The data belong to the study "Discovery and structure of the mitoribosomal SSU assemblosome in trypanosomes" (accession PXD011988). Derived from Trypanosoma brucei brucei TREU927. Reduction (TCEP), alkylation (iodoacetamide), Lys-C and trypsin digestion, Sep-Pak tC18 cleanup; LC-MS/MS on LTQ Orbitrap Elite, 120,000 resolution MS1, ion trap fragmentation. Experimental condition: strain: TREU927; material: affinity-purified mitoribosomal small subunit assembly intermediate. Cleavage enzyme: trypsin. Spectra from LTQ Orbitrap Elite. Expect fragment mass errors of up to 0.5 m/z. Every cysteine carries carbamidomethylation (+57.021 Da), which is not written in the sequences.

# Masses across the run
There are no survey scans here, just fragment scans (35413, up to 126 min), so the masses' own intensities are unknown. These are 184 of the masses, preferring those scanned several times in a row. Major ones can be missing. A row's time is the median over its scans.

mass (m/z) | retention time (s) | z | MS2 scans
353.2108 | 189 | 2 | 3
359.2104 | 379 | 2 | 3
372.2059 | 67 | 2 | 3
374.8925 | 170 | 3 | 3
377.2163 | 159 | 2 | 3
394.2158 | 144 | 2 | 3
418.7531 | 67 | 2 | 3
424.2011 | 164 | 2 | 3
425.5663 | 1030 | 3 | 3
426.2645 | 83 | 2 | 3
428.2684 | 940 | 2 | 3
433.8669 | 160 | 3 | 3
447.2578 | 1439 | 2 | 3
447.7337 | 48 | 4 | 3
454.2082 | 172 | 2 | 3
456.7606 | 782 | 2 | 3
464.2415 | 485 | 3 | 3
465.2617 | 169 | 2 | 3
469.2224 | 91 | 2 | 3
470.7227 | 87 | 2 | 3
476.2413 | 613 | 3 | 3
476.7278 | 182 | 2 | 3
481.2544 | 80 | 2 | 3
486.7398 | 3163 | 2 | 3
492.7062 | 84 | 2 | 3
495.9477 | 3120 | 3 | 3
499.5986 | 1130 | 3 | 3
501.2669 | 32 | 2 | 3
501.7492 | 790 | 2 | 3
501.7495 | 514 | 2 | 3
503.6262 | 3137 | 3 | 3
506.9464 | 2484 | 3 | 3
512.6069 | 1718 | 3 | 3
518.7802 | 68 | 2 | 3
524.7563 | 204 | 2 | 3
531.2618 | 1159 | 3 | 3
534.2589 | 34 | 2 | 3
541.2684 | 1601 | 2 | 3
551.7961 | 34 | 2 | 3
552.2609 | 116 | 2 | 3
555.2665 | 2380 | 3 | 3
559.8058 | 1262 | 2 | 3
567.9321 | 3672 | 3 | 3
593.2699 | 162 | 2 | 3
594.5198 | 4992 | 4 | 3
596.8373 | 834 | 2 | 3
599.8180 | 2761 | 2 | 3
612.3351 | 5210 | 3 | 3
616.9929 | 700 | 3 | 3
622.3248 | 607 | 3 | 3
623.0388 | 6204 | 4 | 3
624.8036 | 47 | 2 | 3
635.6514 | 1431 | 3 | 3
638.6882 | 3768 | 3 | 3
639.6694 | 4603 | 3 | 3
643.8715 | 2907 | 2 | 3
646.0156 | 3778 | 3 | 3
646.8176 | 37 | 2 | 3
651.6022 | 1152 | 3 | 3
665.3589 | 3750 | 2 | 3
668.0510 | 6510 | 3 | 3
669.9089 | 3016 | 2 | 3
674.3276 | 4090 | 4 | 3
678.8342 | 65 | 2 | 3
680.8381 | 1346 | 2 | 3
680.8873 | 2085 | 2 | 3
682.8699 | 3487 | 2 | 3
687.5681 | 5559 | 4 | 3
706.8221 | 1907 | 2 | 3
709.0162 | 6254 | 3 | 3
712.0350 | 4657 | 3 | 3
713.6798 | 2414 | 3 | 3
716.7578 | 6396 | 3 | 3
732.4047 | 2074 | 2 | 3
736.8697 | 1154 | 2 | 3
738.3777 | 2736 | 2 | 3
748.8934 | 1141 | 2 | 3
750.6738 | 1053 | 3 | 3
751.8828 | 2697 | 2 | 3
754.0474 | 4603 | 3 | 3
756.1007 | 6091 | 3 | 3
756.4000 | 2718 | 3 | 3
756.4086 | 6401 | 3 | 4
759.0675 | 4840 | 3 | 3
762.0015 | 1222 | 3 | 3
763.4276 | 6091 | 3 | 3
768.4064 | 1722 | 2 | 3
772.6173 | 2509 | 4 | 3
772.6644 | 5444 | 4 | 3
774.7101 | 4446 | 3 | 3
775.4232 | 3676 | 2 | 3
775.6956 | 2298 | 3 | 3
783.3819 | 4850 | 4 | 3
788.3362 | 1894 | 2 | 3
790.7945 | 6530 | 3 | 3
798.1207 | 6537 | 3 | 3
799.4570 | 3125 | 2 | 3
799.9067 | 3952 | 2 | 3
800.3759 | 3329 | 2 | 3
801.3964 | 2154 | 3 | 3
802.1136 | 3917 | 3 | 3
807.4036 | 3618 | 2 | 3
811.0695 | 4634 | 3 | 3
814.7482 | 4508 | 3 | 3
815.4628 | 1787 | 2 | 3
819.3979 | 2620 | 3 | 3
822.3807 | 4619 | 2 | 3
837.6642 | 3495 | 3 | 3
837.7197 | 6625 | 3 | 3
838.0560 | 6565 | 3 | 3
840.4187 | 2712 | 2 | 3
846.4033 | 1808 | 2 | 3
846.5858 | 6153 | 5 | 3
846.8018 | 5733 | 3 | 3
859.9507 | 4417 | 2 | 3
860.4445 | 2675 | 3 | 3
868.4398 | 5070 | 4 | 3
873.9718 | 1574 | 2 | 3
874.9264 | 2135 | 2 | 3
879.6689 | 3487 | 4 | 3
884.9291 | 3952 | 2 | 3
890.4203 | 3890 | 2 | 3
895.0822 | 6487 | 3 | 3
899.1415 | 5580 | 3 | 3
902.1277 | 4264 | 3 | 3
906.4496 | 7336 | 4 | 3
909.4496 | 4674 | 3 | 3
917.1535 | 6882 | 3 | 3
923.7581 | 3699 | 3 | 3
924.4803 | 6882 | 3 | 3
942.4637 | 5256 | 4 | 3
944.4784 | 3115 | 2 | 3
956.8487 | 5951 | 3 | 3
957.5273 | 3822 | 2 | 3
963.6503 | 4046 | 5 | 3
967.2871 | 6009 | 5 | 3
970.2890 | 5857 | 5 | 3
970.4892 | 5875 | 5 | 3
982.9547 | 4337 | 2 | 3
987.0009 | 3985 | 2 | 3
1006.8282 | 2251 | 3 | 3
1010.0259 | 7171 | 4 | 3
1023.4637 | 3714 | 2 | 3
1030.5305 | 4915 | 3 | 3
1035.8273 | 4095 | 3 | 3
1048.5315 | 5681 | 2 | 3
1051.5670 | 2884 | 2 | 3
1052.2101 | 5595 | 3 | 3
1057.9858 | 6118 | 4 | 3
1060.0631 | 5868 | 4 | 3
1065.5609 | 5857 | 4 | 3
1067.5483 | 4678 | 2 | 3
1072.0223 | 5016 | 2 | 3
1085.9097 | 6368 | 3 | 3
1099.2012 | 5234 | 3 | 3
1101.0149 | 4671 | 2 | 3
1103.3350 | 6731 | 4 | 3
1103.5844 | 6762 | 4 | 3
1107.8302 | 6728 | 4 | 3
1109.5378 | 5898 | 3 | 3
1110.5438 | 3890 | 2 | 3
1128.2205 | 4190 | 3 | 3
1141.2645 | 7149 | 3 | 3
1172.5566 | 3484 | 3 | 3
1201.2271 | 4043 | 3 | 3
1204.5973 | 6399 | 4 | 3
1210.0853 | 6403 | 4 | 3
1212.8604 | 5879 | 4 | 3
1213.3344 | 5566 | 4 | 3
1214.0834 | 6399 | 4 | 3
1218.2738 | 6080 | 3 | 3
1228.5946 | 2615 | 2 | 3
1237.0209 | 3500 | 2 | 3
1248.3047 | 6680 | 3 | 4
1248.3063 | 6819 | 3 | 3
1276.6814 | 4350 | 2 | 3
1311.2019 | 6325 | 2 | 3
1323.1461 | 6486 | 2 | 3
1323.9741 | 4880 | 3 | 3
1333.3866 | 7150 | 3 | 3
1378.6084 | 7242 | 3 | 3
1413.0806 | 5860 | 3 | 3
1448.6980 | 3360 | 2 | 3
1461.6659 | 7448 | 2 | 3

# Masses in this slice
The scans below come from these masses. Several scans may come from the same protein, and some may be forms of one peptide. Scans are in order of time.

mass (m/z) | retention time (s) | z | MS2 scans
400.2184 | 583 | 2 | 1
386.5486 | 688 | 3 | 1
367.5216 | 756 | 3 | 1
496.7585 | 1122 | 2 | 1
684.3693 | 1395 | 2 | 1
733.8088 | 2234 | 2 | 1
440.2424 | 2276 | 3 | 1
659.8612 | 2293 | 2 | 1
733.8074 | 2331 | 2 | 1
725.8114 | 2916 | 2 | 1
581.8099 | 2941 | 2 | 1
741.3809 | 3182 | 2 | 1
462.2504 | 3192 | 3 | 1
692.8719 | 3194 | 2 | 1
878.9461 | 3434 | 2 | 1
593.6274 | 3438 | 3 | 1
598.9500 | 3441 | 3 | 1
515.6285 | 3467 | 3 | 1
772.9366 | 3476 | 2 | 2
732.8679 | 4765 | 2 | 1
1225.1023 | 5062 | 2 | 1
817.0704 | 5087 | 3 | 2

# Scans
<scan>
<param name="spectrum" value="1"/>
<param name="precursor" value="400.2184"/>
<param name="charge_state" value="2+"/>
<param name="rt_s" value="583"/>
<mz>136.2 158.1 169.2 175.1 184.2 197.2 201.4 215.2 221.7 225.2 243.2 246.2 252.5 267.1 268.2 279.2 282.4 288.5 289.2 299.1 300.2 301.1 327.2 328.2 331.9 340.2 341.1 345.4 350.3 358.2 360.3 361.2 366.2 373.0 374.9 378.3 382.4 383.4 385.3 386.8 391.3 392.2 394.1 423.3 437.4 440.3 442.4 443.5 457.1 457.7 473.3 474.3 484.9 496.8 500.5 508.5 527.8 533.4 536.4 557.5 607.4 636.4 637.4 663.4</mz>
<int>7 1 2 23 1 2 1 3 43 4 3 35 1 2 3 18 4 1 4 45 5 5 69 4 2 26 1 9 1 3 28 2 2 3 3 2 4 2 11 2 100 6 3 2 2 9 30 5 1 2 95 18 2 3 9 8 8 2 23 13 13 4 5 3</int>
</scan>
Peak assignments:
y1 +R: 175.1
y2 +A: 246.2
y3 +V: 345.4
y4 +P: 442.4
y4 2+: 221.7
y5 +D: 557.5
y5 2+: 279.2
b2 +EL: 243.2
b3 +D: 358.2
b2-H2O: 225.2
b3-H2O: 340.2
b4-H2O: 437.4
b5-H2O: 536.4
b6-H2O: 607.4
a2: 215.2
precursor-H2O 2+: 391.3
y4 isotope: 443.5
Suggested sequence: ELDPVAR, 0.98
From: Uncharacterized protein (Tb06.26G9.1150, Q586Y7)

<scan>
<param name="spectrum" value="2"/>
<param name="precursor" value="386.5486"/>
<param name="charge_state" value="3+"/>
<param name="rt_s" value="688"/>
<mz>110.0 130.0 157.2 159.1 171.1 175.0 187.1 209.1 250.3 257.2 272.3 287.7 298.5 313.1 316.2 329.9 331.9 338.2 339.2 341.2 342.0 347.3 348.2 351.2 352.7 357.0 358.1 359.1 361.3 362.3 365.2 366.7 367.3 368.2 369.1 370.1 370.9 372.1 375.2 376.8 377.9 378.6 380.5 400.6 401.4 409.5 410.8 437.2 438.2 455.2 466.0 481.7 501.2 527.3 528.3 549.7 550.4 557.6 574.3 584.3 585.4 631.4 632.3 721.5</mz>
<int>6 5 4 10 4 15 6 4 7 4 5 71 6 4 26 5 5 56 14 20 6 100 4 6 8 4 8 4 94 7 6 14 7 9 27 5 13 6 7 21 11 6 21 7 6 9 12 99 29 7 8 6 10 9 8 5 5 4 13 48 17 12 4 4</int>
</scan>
Peak assignments:
y1 +R: 175.0
y2 +Y: 338.2
y3 +V: 437.2
y4 +H: 574.3
y4 2+: 287.7
y5 +G: 631.4
y5 2+: 316.2
y6 2+ +W: 409.5
y7 2+ +L: 466.0
y8 2+ +A: 501.2
b3 +RAL: 341.2
b4 +W: 527.3
b5 +G: 584.3
b6 +H: 721.5
b6 2+: 361.3
b7 2+ +V: 410.8
precursor-H2O 3+: 380.5
imm(H): 110.0
imm(W): 159.1
y3 isotope: 438.2
b5 isotope: 585.4
y5 isotope: 632.3
Suggested sequence: RALWGHVYR, 0.99
From: Uncharacterized protein (Tb06.26G9.1150, Q586Y7)

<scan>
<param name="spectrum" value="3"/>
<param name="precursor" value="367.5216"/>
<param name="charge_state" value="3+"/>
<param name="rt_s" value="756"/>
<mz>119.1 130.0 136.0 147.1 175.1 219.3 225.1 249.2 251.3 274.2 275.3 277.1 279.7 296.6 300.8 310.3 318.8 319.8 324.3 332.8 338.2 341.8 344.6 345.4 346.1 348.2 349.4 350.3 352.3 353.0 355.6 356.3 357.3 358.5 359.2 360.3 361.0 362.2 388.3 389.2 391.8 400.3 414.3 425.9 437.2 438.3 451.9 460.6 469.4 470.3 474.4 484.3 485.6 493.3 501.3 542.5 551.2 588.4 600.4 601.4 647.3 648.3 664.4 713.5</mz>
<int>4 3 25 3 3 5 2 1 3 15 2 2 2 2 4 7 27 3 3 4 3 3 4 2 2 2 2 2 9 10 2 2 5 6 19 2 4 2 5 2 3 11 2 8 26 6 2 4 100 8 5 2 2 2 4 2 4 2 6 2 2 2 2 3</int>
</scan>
Peak assignments:
y1 +R: 175.1
y2 +V: 274.2
y3 +Y: 437.2
y4 +Y: 600.4
y4 2+: 300.8
y5 +I: 713.5
y5 2+: 357.3
y6 2+ +H: 425.9
y7 2+ +S: 469.4
b3 +YSH: 388.3
b4 +I: 501.3
b5 +Y: 664.4
b5 2+: 332.8
b6 2+ +Y: 414.3
b3 isotope: 389.2
y3 isotope: 438.3
y4 isotope: 601.4
Suggested sequence: YSHIYYVR, 0.99
From: Uncharacterized protein (Tb06.26G9.1150, Q586Y7)

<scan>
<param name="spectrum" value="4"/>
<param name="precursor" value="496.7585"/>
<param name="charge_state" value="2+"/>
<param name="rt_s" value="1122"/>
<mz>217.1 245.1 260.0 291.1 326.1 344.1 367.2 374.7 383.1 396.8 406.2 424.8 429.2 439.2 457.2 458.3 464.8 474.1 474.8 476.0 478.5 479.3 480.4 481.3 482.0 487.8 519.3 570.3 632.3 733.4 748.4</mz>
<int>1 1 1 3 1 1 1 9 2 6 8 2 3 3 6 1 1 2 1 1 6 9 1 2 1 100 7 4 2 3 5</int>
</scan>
Peak assignments:
y3 +SGK: 291.1
y4 +D: 406.2
y5 +L: 519.3
y7 +TL: 733.4
b4-NH3: 457.2
b5-NH3: 570.3
precursor-H2O 2+: 487.8
b4-NH3 isotope: 458.3
Suggested sequence: QMTLLDSGK, 0.85
From: Uncharacterized protein (Tb06.26G9.1150, Q586Y7)

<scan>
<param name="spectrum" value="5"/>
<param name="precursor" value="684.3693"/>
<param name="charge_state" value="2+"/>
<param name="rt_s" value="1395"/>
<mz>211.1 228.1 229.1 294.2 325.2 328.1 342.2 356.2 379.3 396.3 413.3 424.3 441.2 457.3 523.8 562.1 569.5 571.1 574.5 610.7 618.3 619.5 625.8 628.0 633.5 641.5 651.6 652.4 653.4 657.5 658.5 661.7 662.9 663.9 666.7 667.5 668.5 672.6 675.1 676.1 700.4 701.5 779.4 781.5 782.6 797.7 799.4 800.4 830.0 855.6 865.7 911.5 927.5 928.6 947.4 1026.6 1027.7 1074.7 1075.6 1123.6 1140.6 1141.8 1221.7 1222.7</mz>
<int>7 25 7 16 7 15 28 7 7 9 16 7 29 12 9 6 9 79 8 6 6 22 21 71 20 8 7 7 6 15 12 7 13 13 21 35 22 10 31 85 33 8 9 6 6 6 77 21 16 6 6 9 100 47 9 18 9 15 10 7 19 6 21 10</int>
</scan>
Peak assignments:
y2 +FK: 294.2
y3 +Y: 457.3
y5 +EN: 700.4
y6 +V: 799.4
y7 +K: 927.5
y8 +V: 1026.6
y9 +N: 1140.6
y9 2+: 571.1
y10 2+ +N: 628.0
b2 +IN: 228.1
b3 +N: 342.2
b4 +V: 441.2
b5 +K: 569.5
b8 +VEN: 911.5
b9 +Y: 1074.7
b10 +F: 1221.7
y6-H2O: 781.5
y9-NH3: 1123.6
b2-NH3: 211.1
b3-NH3: 325.2
b4-NH3: 424.3
b7-H2O: 779.4
a4: 413.3
precursor-H2O 2+: 675.1
y5 isotope: 701.5
y6 isotope: 800.4
y7 isotope: 928.6
y8 isotope: 1027.7
b9 isotope: 1075.6
y9 isotope: 1141.8
b10 isotope: 1222.7
Suggested sequence: INNVKVENYFK, 0.99
From: Uncharacterized protein (Tb06.26G9.1150, Q586Y7)

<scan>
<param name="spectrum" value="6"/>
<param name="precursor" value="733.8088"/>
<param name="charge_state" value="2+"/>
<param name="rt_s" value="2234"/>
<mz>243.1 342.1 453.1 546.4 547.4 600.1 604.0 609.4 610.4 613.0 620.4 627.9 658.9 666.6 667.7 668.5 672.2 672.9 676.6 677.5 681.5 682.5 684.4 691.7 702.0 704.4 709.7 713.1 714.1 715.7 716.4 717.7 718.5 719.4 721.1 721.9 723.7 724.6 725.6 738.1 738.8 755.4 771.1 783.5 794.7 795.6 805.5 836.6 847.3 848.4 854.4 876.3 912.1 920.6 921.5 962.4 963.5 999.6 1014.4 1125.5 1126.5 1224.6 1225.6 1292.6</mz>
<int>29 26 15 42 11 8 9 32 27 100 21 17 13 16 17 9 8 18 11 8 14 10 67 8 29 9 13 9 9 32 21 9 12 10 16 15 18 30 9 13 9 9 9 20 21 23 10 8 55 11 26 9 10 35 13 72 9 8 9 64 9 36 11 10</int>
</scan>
Peak assignments:
y3 +M(ox)MR: 453.1
y5 +AC: 684.4
y6 +Y: 847.3
y7 +D: 962.4
y8 +Y: 1125.5
y9 +V: 1224.6
b2 +LE: 243.1
b3 +V: 342.1
b5 +YD: 620.4
b6 +Y: 783.5
b7 +A: 854.4
b8 +C: 1014.4
b10 +M(ox)M: 1292.6
y9 2+ or y4: 613.0
y6 isotope: 848.4
y7 isotope: 963.5
y8 isotope: 1126.5
y9 isotope: 1225.6
Suggested sequence: LEVYDYACM(ox)MR, 0.50; else LEVYDYACMM(ox)R, 0.50
Localization is not certain.
From: Uncharacterized protein (Tb06.26G9.1150, Q586Y7)

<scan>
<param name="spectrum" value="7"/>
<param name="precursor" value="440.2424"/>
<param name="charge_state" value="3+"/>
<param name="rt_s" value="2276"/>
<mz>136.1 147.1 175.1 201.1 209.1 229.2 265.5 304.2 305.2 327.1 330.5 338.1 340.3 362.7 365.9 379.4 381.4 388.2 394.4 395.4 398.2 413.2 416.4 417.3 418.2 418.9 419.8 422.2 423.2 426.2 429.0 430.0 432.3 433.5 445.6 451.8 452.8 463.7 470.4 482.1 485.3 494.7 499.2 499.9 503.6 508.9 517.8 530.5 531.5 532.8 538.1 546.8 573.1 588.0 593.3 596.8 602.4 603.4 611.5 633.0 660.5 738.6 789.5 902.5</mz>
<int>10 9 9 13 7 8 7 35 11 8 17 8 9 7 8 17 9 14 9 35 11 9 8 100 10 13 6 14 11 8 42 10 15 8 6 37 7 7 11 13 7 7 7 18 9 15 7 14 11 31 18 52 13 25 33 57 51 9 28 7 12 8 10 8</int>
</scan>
Peak assignments:
y1 +R: 175.1
y2 +E: 304.2
y3 +I: 417.3
y4 +L: 530.5
y5 2+ +E: 330.5
y6 2+ +D: 388.2
y8 2+ +LF: 517.8
b3 +RQL: 398.2
b5 +FD: 660.5
b6 +E: 789.5
b6 2+: 395.4
b7 +L: 902.5
b7 2+: 451.8
b9 2+ or y9-H2O 2+: 573.1
y3 isotope: 418.2
Suggested sequence: RQLFDELIER, 0.95
From: Uncharacterized protein (Tb06.26G9.1150, Q586Y7)

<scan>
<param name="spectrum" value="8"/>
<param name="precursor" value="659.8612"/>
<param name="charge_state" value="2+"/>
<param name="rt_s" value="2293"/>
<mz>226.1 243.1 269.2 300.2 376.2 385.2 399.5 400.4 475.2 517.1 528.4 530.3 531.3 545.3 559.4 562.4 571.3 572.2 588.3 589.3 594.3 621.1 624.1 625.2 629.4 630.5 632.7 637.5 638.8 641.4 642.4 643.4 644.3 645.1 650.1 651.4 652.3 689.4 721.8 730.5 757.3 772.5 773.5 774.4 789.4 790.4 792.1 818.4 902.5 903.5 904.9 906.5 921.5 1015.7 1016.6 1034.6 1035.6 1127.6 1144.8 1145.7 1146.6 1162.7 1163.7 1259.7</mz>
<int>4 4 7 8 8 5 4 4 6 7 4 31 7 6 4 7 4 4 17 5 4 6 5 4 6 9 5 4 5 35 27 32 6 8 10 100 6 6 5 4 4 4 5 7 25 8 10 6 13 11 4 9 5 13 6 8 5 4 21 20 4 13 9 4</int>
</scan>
The same neutral mass as scan 7, in a different charge state and at about the same time. Shared peaks include that scan's b6, b7 and y4.
Peak assignments:
y4: 530.3
y6 +DE: 774.4
y7 +F: 921.5
y8 +L: 1034.6
y9 +Q: 1162.7
b4: 545.3
b6 +DE: 789.4
b7 +L: 902.5
b8 +I: 1015.7
b9 +E: 1144.8
y5-H2O: 641.4
b4-NH3: 528.4
b5-NH3: 643.4
b6-NH3: 772.5
b9-NH3: 1127.6
y4 isotope: 531.3
b5-NH3 isotope: 644.3
b6 isotope: 790.4
y8 isotope: 1035.6
y9 isotope: 1163.7
Suggested sequence: RQLFDELIER, 0.99
From: Uncharacterized protein (Tb06.26G9.1150, Q586Y7)

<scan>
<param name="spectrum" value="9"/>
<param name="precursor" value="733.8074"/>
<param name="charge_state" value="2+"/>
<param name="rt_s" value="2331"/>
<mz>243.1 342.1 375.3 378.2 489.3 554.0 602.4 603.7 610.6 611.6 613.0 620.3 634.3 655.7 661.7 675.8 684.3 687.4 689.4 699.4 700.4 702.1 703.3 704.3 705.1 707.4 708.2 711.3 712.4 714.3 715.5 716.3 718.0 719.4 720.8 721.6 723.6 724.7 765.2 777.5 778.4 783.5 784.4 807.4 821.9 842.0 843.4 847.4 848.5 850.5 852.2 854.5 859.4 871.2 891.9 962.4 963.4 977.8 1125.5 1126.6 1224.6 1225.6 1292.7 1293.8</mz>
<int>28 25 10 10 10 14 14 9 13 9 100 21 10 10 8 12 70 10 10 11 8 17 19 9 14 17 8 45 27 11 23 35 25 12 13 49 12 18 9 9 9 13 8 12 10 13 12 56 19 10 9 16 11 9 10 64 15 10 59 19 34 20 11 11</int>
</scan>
Peak assignments:
y5: 684.3
y6 +Y: 847.4
y7 +D: 962.4
y8 +Y: 1125.5
y9 +V: 1224.6
b2 +LE: 243.1
b3 +V: 342.1
b5 +YD: 620.3
b6 +Y: 783.5
b7 +A: 854.5
b10 +CM(ox)M: 1292.7
b5-H2O: 602.4
y9 2+ or y4: 613.0
b6 isotope: 784.4
y6 isotope: 848.5
y7 isotope: 963.4
y8 isotope: 1126.6
y9 isotope: 1225.6
b10 isotope: 1293.8
Suggested sequence: LEVYDYACM(ox)MR, 0.60; else LEVYDYACMM(ox)R, 0.40
Localization is not certain.
From: Uncharacterized protein (Tb06.26G9.1150, Q586Y7)

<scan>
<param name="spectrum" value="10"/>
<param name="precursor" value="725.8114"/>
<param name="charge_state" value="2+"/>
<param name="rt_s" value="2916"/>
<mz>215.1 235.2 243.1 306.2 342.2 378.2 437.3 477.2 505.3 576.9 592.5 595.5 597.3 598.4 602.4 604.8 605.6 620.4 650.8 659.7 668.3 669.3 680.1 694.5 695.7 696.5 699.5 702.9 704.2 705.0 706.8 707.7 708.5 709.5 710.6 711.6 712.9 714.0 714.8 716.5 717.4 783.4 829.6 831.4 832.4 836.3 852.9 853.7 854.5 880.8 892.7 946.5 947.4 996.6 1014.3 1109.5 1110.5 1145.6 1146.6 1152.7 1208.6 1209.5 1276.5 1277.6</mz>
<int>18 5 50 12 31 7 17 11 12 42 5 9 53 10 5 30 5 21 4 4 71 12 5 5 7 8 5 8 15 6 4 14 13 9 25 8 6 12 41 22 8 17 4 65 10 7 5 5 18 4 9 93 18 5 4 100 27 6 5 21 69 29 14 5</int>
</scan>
Peak assignments:
y2 +MR: 306.2
y3 +M: 437.3
y4 +C: 597.3
y5 +A: 668.3
y6 +Y: 831.4
y7 +D: 946.5
y8 +Y: 1109.5
y9 +V: 1208.6
y9 2+: 604.8
b2 +LE: 243.1
b3 +V: 342.2
b4 +Y: 505.3
b5 +D: 620.4
b6 +Y: 783.4
b7 +A: 854.5
b9 +CM: 1145.6
b10 +M: 1276.5
b5-H2O: 602.4
b7-H2O: 836.3
b8-H2O: 996.6
a2: 215.1
y4 isotope: 598.4
y6 isotope: 832.4
y7 isotope: 947.4
y8 isotope: 1110.5
b9 isotope: 1146.6
y9 isotope: 1209.5
b10 isotope: 1277.6
Suggested sequence: LEVYDYACMMR, 0.99
From: Uncharacterized protein (Tb06.26G9.1150, Q586Y7)

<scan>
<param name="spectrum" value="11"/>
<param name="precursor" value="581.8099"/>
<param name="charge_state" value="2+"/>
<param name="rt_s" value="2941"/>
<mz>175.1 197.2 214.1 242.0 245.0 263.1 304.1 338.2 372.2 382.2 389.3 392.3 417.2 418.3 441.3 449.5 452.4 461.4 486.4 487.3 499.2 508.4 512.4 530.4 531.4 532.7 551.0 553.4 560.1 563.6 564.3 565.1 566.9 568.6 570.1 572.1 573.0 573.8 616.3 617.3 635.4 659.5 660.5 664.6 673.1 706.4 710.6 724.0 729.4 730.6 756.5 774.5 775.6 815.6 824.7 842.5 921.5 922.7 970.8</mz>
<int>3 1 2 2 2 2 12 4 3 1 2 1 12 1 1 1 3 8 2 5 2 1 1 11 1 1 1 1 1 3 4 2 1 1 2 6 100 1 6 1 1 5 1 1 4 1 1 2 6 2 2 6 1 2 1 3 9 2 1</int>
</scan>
Against scan 7, this peptide measures about 156.10 Da lighter. Recurring here: scan 7's y1, y2, y3 and y4.
Peak assignments:
y1 +R: 175.1
y2 +E: 304.1
y3 +I: 417.2
y4 +L: 530.4
y5 +E: 659.5
y6 +D: 774.5
y7 +F: 921.5
y7 2+: 461.4
b3 +QLF: 389.3
y6-H2O: 756.5
b3-NH3: 372.2
b4-NH3: 487.3
b5-NH3: 616.3
b6-NH3: 729.4
b7-NH3: 842.5
precursor-H2O 2+: 573.0
y3 isotope: 418.3
y4 isotope: 531.4
b5-NH3 isotope: 617.3
y5 isotope: 660.5
b6-NH3 isotope: 730.6
y6 isotope: 775.6
y7 isotope: 922.7
Suggested sequence: QLFDELIER, 0.99
From: Uncharacterized protein (Tb06.26G9.1150, Q586Y7)

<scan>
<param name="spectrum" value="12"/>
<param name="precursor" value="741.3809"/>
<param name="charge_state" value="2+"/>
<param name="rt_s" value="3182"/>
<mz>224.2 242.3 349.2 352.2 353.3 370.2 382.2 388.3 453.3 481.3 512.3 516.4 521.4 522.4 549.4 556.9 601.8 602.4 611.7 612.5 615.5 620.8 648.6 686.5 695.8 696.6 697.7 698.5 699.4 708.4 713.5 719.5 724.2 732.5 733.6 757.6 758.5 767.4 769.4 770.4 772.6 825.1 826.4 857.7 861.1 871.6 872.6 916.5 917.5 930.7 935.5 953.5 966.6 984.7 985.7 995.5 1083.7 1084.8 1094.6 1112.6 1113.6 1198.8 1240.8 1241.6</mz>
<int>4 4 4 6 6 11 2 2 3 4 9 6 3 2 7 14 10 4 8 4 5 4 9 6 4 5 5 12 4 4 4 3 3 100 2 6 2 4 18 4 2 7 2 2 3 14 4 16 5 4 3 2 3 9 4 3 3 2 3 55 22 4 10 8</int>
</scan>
Peak assignments:
y3 +SSR: 349.2
y4 +Y: 512.3
y5 +W: 698.5
y6 +A: 769.4
y7 +F: 916.5
y9 +PV: 1112.6
y9 2+: 556.9
y10 +Q: 1240.8
y10 2+: 620.8
b2 +QL: 242.3
b3 +Q: 370.2
b6 +PVF: 713.5
y9-H2O: 1094.6
b2-H2O: 224.2
b3-H2O: 352.2
b5-NH3: 549.4
b7-NH3: 767.4
b8-NH3: 953.5
precursor-H2O 2+: 732.5
y5 isotope: 699.4
y6 isotope: 770.4
y7 isotope: 917.5
y9 isotope: 1113.6
y10 isotope: 1241.6
Suggested sequence: QLQPVFAWYSSR, 0.99
From: Uncharacterized protein (Tb06.26G9.1150, Q586Y7)

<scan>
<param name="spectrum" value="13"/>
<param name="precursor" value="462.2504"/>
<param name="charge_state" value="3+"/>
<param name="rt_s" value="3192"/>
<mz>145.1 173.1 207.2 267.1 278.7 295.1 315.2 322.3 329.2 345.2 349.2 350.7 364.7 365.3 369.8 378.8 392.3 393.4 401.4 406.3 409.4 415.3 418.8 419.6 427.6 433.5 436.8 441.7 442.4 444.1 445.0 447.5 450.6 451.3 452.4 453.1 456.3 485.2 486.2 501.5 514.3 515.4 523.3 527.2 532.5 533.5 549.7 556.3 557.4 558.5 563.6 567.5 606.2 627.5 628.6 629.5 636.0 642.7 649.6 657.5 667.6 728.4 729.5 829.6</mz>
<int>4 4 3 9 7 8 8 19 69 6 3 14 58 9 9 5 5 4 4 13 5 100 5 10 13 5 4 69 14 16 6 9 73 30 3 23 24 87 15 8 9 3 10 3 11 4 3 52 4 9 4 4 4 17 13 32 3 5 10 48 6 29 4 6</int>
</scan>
Peak assignments:
y2 +FR: 322.3
y3 +Y: 485.2
y4 +A: 556.3
y4 2+: 278.7
y5 +T: 657.5
y5 2+: 329.2
y6 2+ +V: 378.8
y9 2+ +PFD: 558.5
b4: 514.3
b5 +D: 629.5
b5 2+: 315.2
b6 +V: 728.4
b6 2+: 364.7
b7 +T: 829.6
b7 2+: 415.3
b8 2+ +A: 450.6
b9 2+ +Y: 532.5
y6-H2O 2+: 369.8
y10-H2O 2+: 627.5
b3-H2O: 349.2
b7-H2O 2+: 406.3
b9-H2O 2+: 523.3
precursor-H2O 3+: 456.3
y3 isotope: 486.2
b4 isotope: 515.4
y4 isotope: 557.4
b6 isotope: 729.5
Suggested sequence: LRPFDVTAYFR, 0.99
From: Uncharacterized protein (Tb06.26G9.1150, Q586Y7)

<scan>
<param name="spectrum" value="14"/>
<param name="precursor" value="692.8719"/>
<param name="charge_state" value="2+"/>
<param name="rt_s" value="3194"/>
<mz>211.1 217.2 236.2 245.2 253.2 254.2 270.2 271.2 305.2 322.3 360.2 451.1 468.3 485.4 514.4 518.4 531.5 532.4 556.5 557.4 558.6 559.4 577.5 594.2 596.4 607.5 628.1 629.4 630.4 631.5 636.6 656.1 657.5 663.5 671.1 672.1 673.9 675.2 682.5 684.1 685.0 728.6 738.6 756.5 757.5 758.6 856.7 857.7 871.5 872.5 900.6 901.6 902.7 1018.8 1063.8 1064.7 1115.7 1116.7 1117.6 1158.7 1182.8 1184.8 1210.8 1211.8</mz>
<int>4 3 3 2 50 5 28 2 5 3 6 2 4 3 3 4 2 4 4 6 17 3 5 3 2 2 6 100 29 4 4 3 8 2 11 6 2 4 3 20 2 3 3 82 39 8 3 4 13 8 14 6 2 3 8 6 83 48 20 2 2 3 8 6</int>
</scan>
Same neutral mass as scan 13, at another charge and at about the same time. The peaks in common include scan 13's b4, b5, b6, y2, y3, y4, y5 and y9 2+.
Peak assignments:
y2 +FR: 322.3
y3 +Y: 485.4
y4 +A: 556.5
y5 +T: 657.5
y6 +V: 756.5
y7 +D: 871.5
y9 +PF: 1115.7
y9 2+: 558.6
y10 2+ +R: 636.6
b2 +LR: 270.2
b4 +PF: 514.4
b5 +D: 629.4
b6 +V: 728.6
b8 +TA: 900.6
b9 +Y: 1063.8
b10 +F: 1210.8
y2-NH3: 305.2
y3-NH3: 468.3
y6-H2O: 738.6
b2-NH3: 253.2
precursor-H2O 2+: 684.1
b5 isotope: 630.4
y6 isotope: 757.5
y7 isotope: 872.5
b8 isotope: 901.6
b9 isotope: 1064.7
y9 isotope: 1116.7
b10 isotope: 1211.8
Suggested sequence: LRPFDVTAYFR, 0.99
From: Uncharacterized protein (Tb06.26G9.1150, Q586Y7)

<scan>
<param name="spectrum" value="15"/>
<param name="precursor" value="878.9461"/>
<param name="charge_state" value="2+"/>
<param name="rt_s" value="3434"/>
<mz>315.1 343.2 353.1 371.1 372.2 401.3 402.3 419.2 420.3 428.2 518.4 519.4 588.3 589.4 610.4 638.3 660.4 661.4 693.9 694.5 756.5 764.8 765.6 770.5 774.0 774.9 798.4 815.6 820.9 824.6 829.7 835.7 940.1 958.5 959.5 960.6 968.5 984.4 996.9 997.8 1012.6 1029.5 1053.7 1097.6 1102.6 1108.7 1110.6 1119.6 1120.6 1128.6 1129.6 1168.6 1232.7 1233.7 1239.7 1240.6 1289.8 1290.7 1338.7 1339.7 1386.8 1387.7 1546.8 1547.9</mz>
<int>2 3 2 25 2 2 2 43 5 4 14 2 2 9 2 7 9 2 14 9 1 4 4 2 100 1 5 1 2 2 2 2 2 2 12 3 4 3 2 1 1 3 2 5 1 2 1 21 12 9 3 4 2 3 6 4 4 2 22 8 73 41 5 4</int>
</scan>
Peak assignments:
y3 +PFR: 419.2
y4 +V: 518.4
y5 +A: 589.4
y6 +A: 660.4
y9 +GEL: 959.5
y10 +C: 1119.6
y11 +L: 1232.7
y12 +G: 1289.8
y13 +P: 1386.8
y13 2+: 693.9
y14 +C: 1546.8
y14 2+: 774.0
b3 +PIC: 371.1
b6 +PGL: 638.3
b7 +C: 798.4
b9 +GE: 984.4
b10 +L: 1097.6
b11 +A: 1168.6
b12 +A: 1239.7
b13 +V: 1338.7
y3-H2O: 401.3
b3-H2O: 353.1
a3: 343.2
a6: 610.4
b3 isotope: 372.2
y3 isotope: 420.3
y4 isotope: 519.4
y6 isotope: 661.4
y9 isotope: 960.6
y10 isotope: 1120.6
b12 isotope: 1240.6
y12 isotope: 1290.7
b13 isotope: 1339.7
y13 isotope: 1387.7
y14 isotope: 1547.9
Suggested sequence: PICPGLCGELAAVPFR, 0.99
From: Uncharacterized protein (Tb06.26G9.1150, Q586Y7)

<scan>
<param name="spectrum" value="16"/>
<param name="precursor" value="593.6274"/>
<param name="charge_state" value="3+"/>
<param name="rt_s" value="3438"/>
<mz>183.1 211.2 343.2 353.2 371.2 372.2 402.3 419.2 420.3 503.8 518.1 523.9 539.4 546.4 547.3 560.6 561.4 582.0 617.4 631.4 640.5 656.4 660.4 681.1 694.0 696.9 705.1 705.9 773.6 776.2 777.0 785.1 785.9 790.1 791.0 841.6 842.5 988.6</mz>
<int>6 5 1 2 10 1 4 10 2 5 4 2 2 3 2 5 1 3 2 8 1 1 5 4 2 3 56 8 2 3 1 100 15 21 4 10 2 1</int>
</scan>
Peak assignments: -
Suggested sequence: not identified

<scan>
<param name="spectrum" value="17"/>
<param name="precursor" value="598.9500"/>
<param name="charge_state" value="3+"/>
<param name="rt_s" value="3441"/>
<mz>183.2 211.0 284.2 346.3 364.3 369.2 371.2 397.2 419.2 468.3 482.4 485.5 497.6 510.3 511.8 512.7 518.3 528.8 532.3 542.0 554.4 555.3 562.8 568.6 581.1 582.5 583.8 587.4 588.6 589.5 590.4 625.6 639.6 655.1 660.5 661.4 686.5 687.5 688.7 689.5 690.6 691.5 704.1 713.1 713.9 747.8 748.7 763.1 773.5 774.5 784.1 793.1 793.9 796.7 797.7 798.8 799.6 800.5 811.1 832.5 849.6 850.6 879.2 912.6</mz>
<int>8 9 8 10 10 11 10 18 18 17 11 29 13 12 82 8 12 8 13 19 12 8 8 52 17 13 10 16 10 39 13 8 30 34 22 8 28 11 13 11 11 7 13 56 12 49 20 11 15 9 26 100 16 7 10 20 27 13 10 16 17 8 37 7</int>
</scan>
Against scan 15, this peptide measures about 37.95 Da heavier. Shared peaks include that scan's b3, y3, y4, y5 and y6. Shifted by that mass, divided by the ion's charge: scan 15's y13 2+ to 713.1, y14 2+ to 793.1.
Peak assignments:
y3 +PFR: 419.2
y4 +V: 518.3
y5 +A: 589.5
y6 +A: 660.5
y7 +L: 773.5
y13 2+: 713.1
y14 2+ +C: 793.1
y15 2+ +I: 849.6
b3 +PIC: 371.2
b4 +P: 468.3
b9 2+: 511.8
b10 2+ +L: 568.6
b12 2+ +AA: 639.6
b15 2+ +VPF: 811.1
a2: 183.2
y5 isotope: 590.4
y6 isotope: 661.4
y7 isotope: 774.5
Suggested sequence: PICPGLCGELAAVPFR with a calcium ion in place of two protons (+37.947 Da); the site is not settled, 0.90
From: Uncharacterized protein (Tb06.26G9.1150, Q586Y7)

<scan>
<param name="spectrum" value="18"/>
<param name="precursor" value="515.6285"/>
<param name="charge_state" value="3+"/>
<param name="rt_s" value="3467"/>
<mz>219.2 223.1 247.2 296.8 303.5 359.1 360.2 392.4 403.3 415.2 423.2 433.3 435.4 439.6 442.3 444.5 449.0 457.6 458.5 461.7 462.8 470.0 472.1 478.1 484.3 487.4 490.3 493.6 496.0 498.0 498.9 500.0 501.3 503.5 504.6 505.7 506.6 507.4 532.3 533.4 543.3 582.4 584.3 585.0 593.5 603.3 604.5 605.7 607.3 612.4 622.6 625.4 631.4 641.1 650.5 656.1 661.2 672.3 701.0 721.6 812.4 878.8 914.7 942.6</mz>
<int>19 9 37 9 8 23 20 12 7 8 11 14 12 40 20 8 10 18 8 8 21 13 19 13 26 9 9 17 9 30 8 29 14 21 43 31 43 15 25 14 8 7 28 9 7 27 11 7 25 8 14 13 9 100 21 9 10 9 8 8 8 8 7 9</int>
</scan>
Peak assignments:
y3 +EER: 433.3
y4 +V: 532.3
y5 +A: 603.3
y11 2+: 593.5
b2 +VF: 247.2
b6: 631.4
b9 +PTL: 942.6
b9 2+: 472.1
y12-H2O 2+: 641.1
b12-H2O 2+: 612.4
a2: 219.2
b8 2+ or y3-H2O: 415.2
y5 isotope: 604.5
Suggested sequence: VFLGTLPTLAVEER, 0.99
From: Uncharacterized protein (Tb06.26G9.1150, Q586Y7)

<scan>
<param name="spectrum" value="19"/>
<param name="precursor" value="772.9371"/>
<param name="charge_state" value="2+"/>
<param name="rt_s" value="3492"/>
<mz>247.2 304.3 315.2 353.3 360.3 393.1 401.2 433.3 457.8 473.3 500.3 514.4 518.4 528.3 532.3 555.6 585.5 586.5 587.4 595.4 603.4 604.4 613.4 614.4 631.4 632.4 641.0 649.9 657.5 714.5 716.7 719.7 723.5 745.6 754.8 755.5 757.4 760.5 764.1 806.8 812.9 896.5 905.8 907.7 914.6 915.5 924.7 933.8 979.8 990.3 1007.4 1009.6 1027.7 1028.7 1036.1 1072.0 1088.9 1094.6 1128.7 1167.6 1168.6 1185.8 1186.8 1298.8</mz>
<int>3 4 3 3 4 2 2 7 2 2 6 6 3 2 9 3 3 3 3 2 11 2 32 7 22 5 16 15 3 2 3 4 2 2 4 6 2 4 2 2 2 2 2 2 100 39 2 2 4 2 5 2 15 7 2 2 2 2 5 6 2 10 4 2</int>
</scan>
The same neutral mass as scan 18, in a different charge state and at about the same time. The peaks in common include scan 18's b2, b6, y3, y4 and y5.
Peak assignments:
y2 +ER: 304.3
y3 +E: 433.3
y4 +V: 532.3
y5 +A: 603.4
y8 +PTL: 914.6
y8 2+: 457.8
y9 +L: 1027.7
y10 +T: 1128.7
y11 +G: 1185.8
y12 +L: 1298.8
y12 2+: 649.9
y13 2+ +F: 723.5
b2 +VF: 247.2
b3 +L: 360.3
b5 +GT: 518.4
b6 +L: 631.4
y8-H2O: 896.5
y9-H2O: 1009.6
y11-H2O: 1167.6
y12-H2O 2+: 641.0
b5-H2O: 500.3
b6-H2O: 613.4
b9-H2O: 924.7
precursor-H2O 2+: 764.1
y5 isotope: 604.4
b6 isotope: 632.4
y8 isotope: 915.5
y9 isotope: 1028.7
y11 isotope: 1186.8
Suggested sequence: VFLGTLPTLAVEER, 0.99
From: Uncharacterized protein (Tb06.26G9.1150, Q586Y7)

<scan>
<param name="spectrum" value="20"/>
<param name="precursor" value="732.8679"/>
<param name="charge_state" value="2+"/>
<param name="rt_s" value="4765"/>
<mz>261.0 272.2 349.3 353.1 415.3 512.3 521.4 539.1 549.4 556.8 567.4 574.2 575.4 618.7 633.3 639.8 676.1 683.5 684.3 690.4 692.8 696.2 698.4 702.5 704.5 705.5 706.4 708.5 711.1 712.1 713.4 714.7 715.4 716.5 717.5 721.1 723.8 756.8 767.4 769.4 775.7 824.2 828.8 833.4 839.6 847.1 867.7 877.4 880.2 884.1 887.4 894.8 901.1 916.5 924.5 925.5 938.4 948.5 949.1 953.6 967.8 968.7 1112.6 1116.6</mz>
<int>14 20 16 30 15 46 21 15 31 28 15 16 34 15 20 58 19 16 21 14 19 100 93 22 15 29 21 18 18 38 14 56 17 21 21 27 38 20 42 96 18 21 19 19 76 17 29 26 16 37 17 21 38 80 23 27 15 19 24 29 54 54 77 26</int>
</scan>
Relative to scan 12, this peptide measures about 17.03 Da lighter. Shared peaks include scan 12's y3, y4, y5, y6, y7, y9 and y9 2+. Shifted by that mass: that scan's b3 to 353.1.
Peak assignments:
y3 +SSR: 349.3
y4 +Y: 512.3
y5 +W: 698.4
y6 +A: 769.4
y7 +F: 916.5
y9 +PV: 1112.6
y9 2+: 556.8
b3 +(pyro)-QLQ: 353.1
b5 +PV: 549.4
b7 +FA: 767.4
b8 +W: 953.6
b9 +Y: 1116.6
a5: 521.4
a8: 925.5
precursor-H2O 2+: 723.8
Suggested sequence: (pyro)-QLQPVFAWYSSR, 0.99
From: Uncharacterized protein (Tb06.26G9.1150, Q586Y7)

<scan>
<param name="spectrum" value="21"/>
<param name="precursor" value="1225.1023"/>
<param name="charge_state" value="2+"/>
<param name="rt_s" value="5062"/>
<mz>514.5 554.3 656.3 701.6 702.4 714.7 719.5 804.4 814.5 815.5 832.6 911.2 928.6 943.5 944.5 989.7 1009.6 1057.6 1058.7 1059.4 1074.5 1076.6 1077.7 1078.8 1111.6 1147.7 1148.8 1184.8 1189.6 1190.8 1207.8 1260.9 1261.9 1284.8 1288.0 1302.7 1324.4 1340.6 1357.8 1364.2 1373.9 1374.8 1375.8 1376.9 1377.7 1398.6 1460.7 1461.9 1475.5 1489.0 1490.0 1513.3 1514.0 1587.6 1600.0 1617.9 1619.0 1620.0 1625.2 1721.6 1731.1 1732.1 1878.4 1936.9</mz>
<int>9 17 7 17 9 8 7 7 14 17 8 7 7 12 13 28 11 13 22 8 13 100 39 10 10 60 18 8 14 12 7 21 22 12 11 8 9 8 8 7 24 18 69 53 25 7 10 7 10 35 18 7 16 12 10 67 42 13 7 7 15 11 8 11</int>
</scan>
Peak assignments:
y4: 514.5
y6 +AE: 714.7
y8 +CD: 989.7
y9 +S: 1076.6
y10 +A: 1147.7
y11 +L: 1260.9
y12 +D: 1375.8
y13 +I: 1489.0
y14 +E: 1617.9
y15 +I: 1731.1
b6: 719.5
b7 +I: 832.6
b9 +EI: 1074.5
b10 +D: 1189.6
b11 +L: 1302.7
b12 +A: 1373.9
b13 +S: 1460.7
y9-H2O: 1058.7
y12-H2O: 1357.8
y14-H2O: 1600.0
b5-H2O: 554.3
b6-H2O: 701.6
b7-H2O: 814.5
b7-NH3: 815.5
b8-H2O: 943.5
b8-NH3: 944.5
b9-NH3: 1057.6
b11-H2O: 1284.8
a7: 804.4
y9 isotope: 1077.7
y10 isotope: 1148.8
b12 isotope: 1374.8
y12 isotope: 1376.9
b13 isotope: 1461.9
y13 isotope: 1490.0
y14 isotope: 1619.0
y15 isotope: 1732.1
Suggested sequence: EQANEFIEIDLASCDAELLLR, 0.99
From: Uncharacterized protein (Tb06.26G9.1150, Q586Y7)

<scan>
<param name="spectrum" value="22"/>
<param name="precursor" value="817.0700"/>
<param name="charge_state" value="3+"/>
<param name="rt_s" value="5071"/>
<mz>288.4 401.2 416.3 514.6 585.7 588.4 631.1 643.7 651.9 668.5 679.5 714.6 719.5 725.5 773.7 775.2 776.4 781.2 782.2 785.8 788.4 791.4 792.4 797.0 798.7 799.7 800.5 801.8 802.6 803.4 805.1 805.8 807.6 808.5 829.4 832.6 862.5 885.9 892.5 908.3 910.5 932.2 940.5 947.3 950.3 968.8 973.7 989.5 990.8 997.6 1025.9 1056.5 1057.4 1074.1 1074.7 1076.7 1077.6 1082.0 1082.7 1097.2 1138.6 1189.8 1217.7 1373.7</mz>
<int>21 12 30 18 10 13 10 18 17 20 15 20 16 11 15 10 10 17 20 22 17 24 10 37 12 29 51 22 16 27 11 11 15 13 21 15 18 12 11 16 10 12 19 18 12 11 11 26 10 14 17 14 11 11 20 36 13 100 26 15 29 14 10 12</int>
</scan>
The same neutral mass as scan 21, at another charge and at about the same time. Shared peaks include scan 21's b7, b9, b10, b12, y4, y6, y8 and y9.
Peak assignments:
y2 +LR: 288.4
y4 +LL: 514.6
y5 +E: 643.7
y6 +A: 714.6
y8 +CD: 989.5
y9 +S: 1076.7
y11 2+ +LA: 631.1
b6: 719.5
b7 +I: 832.6
b9 +EI: 1074.7
b10 +D: 1189.8
b11 2+ +L: 651.9
b12 +A: 1373.7
b17 2+: 968.8
b19 2+ +LL: 1082.0
y14-H2O 2+: 800.5
y9 isotope: 1077.6
Suggested sequence: EQANEFIEIDLASCDAELLLR, 0.99
From: Uncharacterized protein (Tb06.26G9.1150, Q586Y7)

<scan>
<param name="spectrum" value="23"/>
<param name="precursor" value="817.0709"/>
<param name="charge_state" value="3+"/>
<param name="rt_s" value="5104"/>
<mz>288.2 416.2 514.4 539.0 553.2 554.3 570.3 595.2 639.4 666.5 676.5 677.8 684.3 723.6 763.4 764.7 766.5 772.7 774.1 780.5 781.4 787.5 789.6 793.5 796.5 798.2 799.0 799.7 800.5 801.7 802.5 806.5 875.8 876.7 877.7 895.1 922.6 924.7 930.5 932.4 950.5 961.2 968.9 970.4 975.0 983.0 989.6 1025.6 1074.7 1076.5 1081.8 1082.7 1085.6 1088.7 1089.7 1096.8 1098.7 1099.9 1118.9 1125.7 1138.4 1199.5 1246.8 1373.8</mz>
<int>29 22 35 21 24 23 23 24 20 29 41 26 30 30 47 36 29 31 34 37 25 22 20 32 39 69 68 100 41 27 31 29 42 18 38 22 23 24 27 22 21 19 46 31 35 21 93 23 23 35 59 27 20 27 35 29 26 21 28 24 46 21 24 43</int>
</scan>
Same neutral mass as scan 21, in a different charge state. Recurring here: that scan's b9, b12, y4, y8 and y9.
Peak assignments:
y2 +LR: 288.2
y4 +LL: 514.4
y8: 989.6
y9 +S: 1076.5
y9 2+: 539.0
y19 2+: 1096.8
b9: 1074.7
b10 2+ +D: 595.2
b12 +LA: 1373.8
b17 2+: 968.9
b19 2+ +LL: 1081.8
b20 2+ +L: 1138.4
y16-H2O 2+: 930.5
b16-H2O 2+: 895.1
Suggested sequence: EQANEFIEIDLASCDAELLLR, 0.90
From: Uncharacterized protein (Tb06.26G9.1150, Q586Y7)

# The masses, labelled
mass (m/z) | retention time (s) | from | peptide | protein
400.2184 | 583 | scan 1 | ELDPVAR | Uncharacterized protein (Q586Y7)
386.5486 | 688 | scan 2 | RALWGHVYR | Uncharacterized protein (Q586Y7)
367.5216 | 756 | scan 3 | YSHIYYVR | Uncharacterized protein (Q586Y7)
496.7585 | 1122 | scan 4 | QMTLLDSGK | Uncharacterized protein (Q586Y7)
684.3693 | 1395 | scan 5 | INNVKVENYFK | Uncharacterized protein (Q586Y7)
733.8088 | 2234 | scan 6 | LEVYDYACM(ox)MR (site uncertain) | Uncharacterized protein (Q586Y7)
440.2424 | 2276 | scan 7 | RQLFDELIER | Uncharacterized protein (Q586Y7)
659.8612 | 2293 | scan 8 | RQLFDELIER | Uncharacterized protein (Q586Y7)
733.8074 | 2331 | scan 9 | LEVYDYACM(ox)MR (site uncertain) | Uncharacterized protein (Q586Y7)
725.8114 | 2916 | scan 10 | LEVYDYACMMR | Uncharacterized protein (Q586Y7)
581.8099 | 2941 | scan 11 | QLFDELIER | Uncharacterized protein (Q586Y7)
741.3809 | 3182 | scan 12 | QLQPVFAWYSSR | Uncharacterized protein (Q586Y7)
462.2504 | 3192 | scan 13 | LRPFDVTAYFR | Uncharacterized protein (Q586Y7)
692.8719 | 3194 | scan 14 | LRPFDVTAYFR | Uncharacterized protein (Q586Y7)
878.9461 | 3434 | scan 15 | PICPGLCGELAAVPFR | Uncharacterized protein (Q586Y7)
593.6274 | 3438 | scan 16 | unlabelled | -
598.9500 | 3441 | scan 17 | PICPGLCGELAAVPFR plus a calcium ion in place of two protons (+37.947 Da), site not determined | Uncharacterized protein (Q586Y7)
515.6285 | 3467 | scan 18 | VFLGTLPTLAVEER | Uncharacterized protein (Q586Y7)
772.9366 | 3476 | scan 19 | VFLGTLPTLAVEER | Uncharacterized protein (Q586Y7)
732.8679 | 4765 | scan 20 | (pyro)-QLQPVFAWYSSR | Uncharacterized protein (Q586Y7)
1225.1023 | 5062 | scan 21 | EQANEFIEIDLASCDAELLLR | Uncharacterized protein (Q586Y7)
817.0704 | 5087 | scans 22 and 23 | EQANEFIEIDLASCDAELLLR | Uncharacterized protein (Q586Y7)

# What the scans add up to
- Scans 1, 2, 3, 4, 5, 6, 7, 8, 9, 10, 11, 12, 13, 14, 15, 17, 18, 19, 20, 21, 22 and 23: 13 peptides of Uncharacterized protein (Tb06.26G9.1150, Q586Y7). These scans cover residues 2-31, 35-46, 51-98, 143-160, 230-240 and 246-265 of its 444 residues.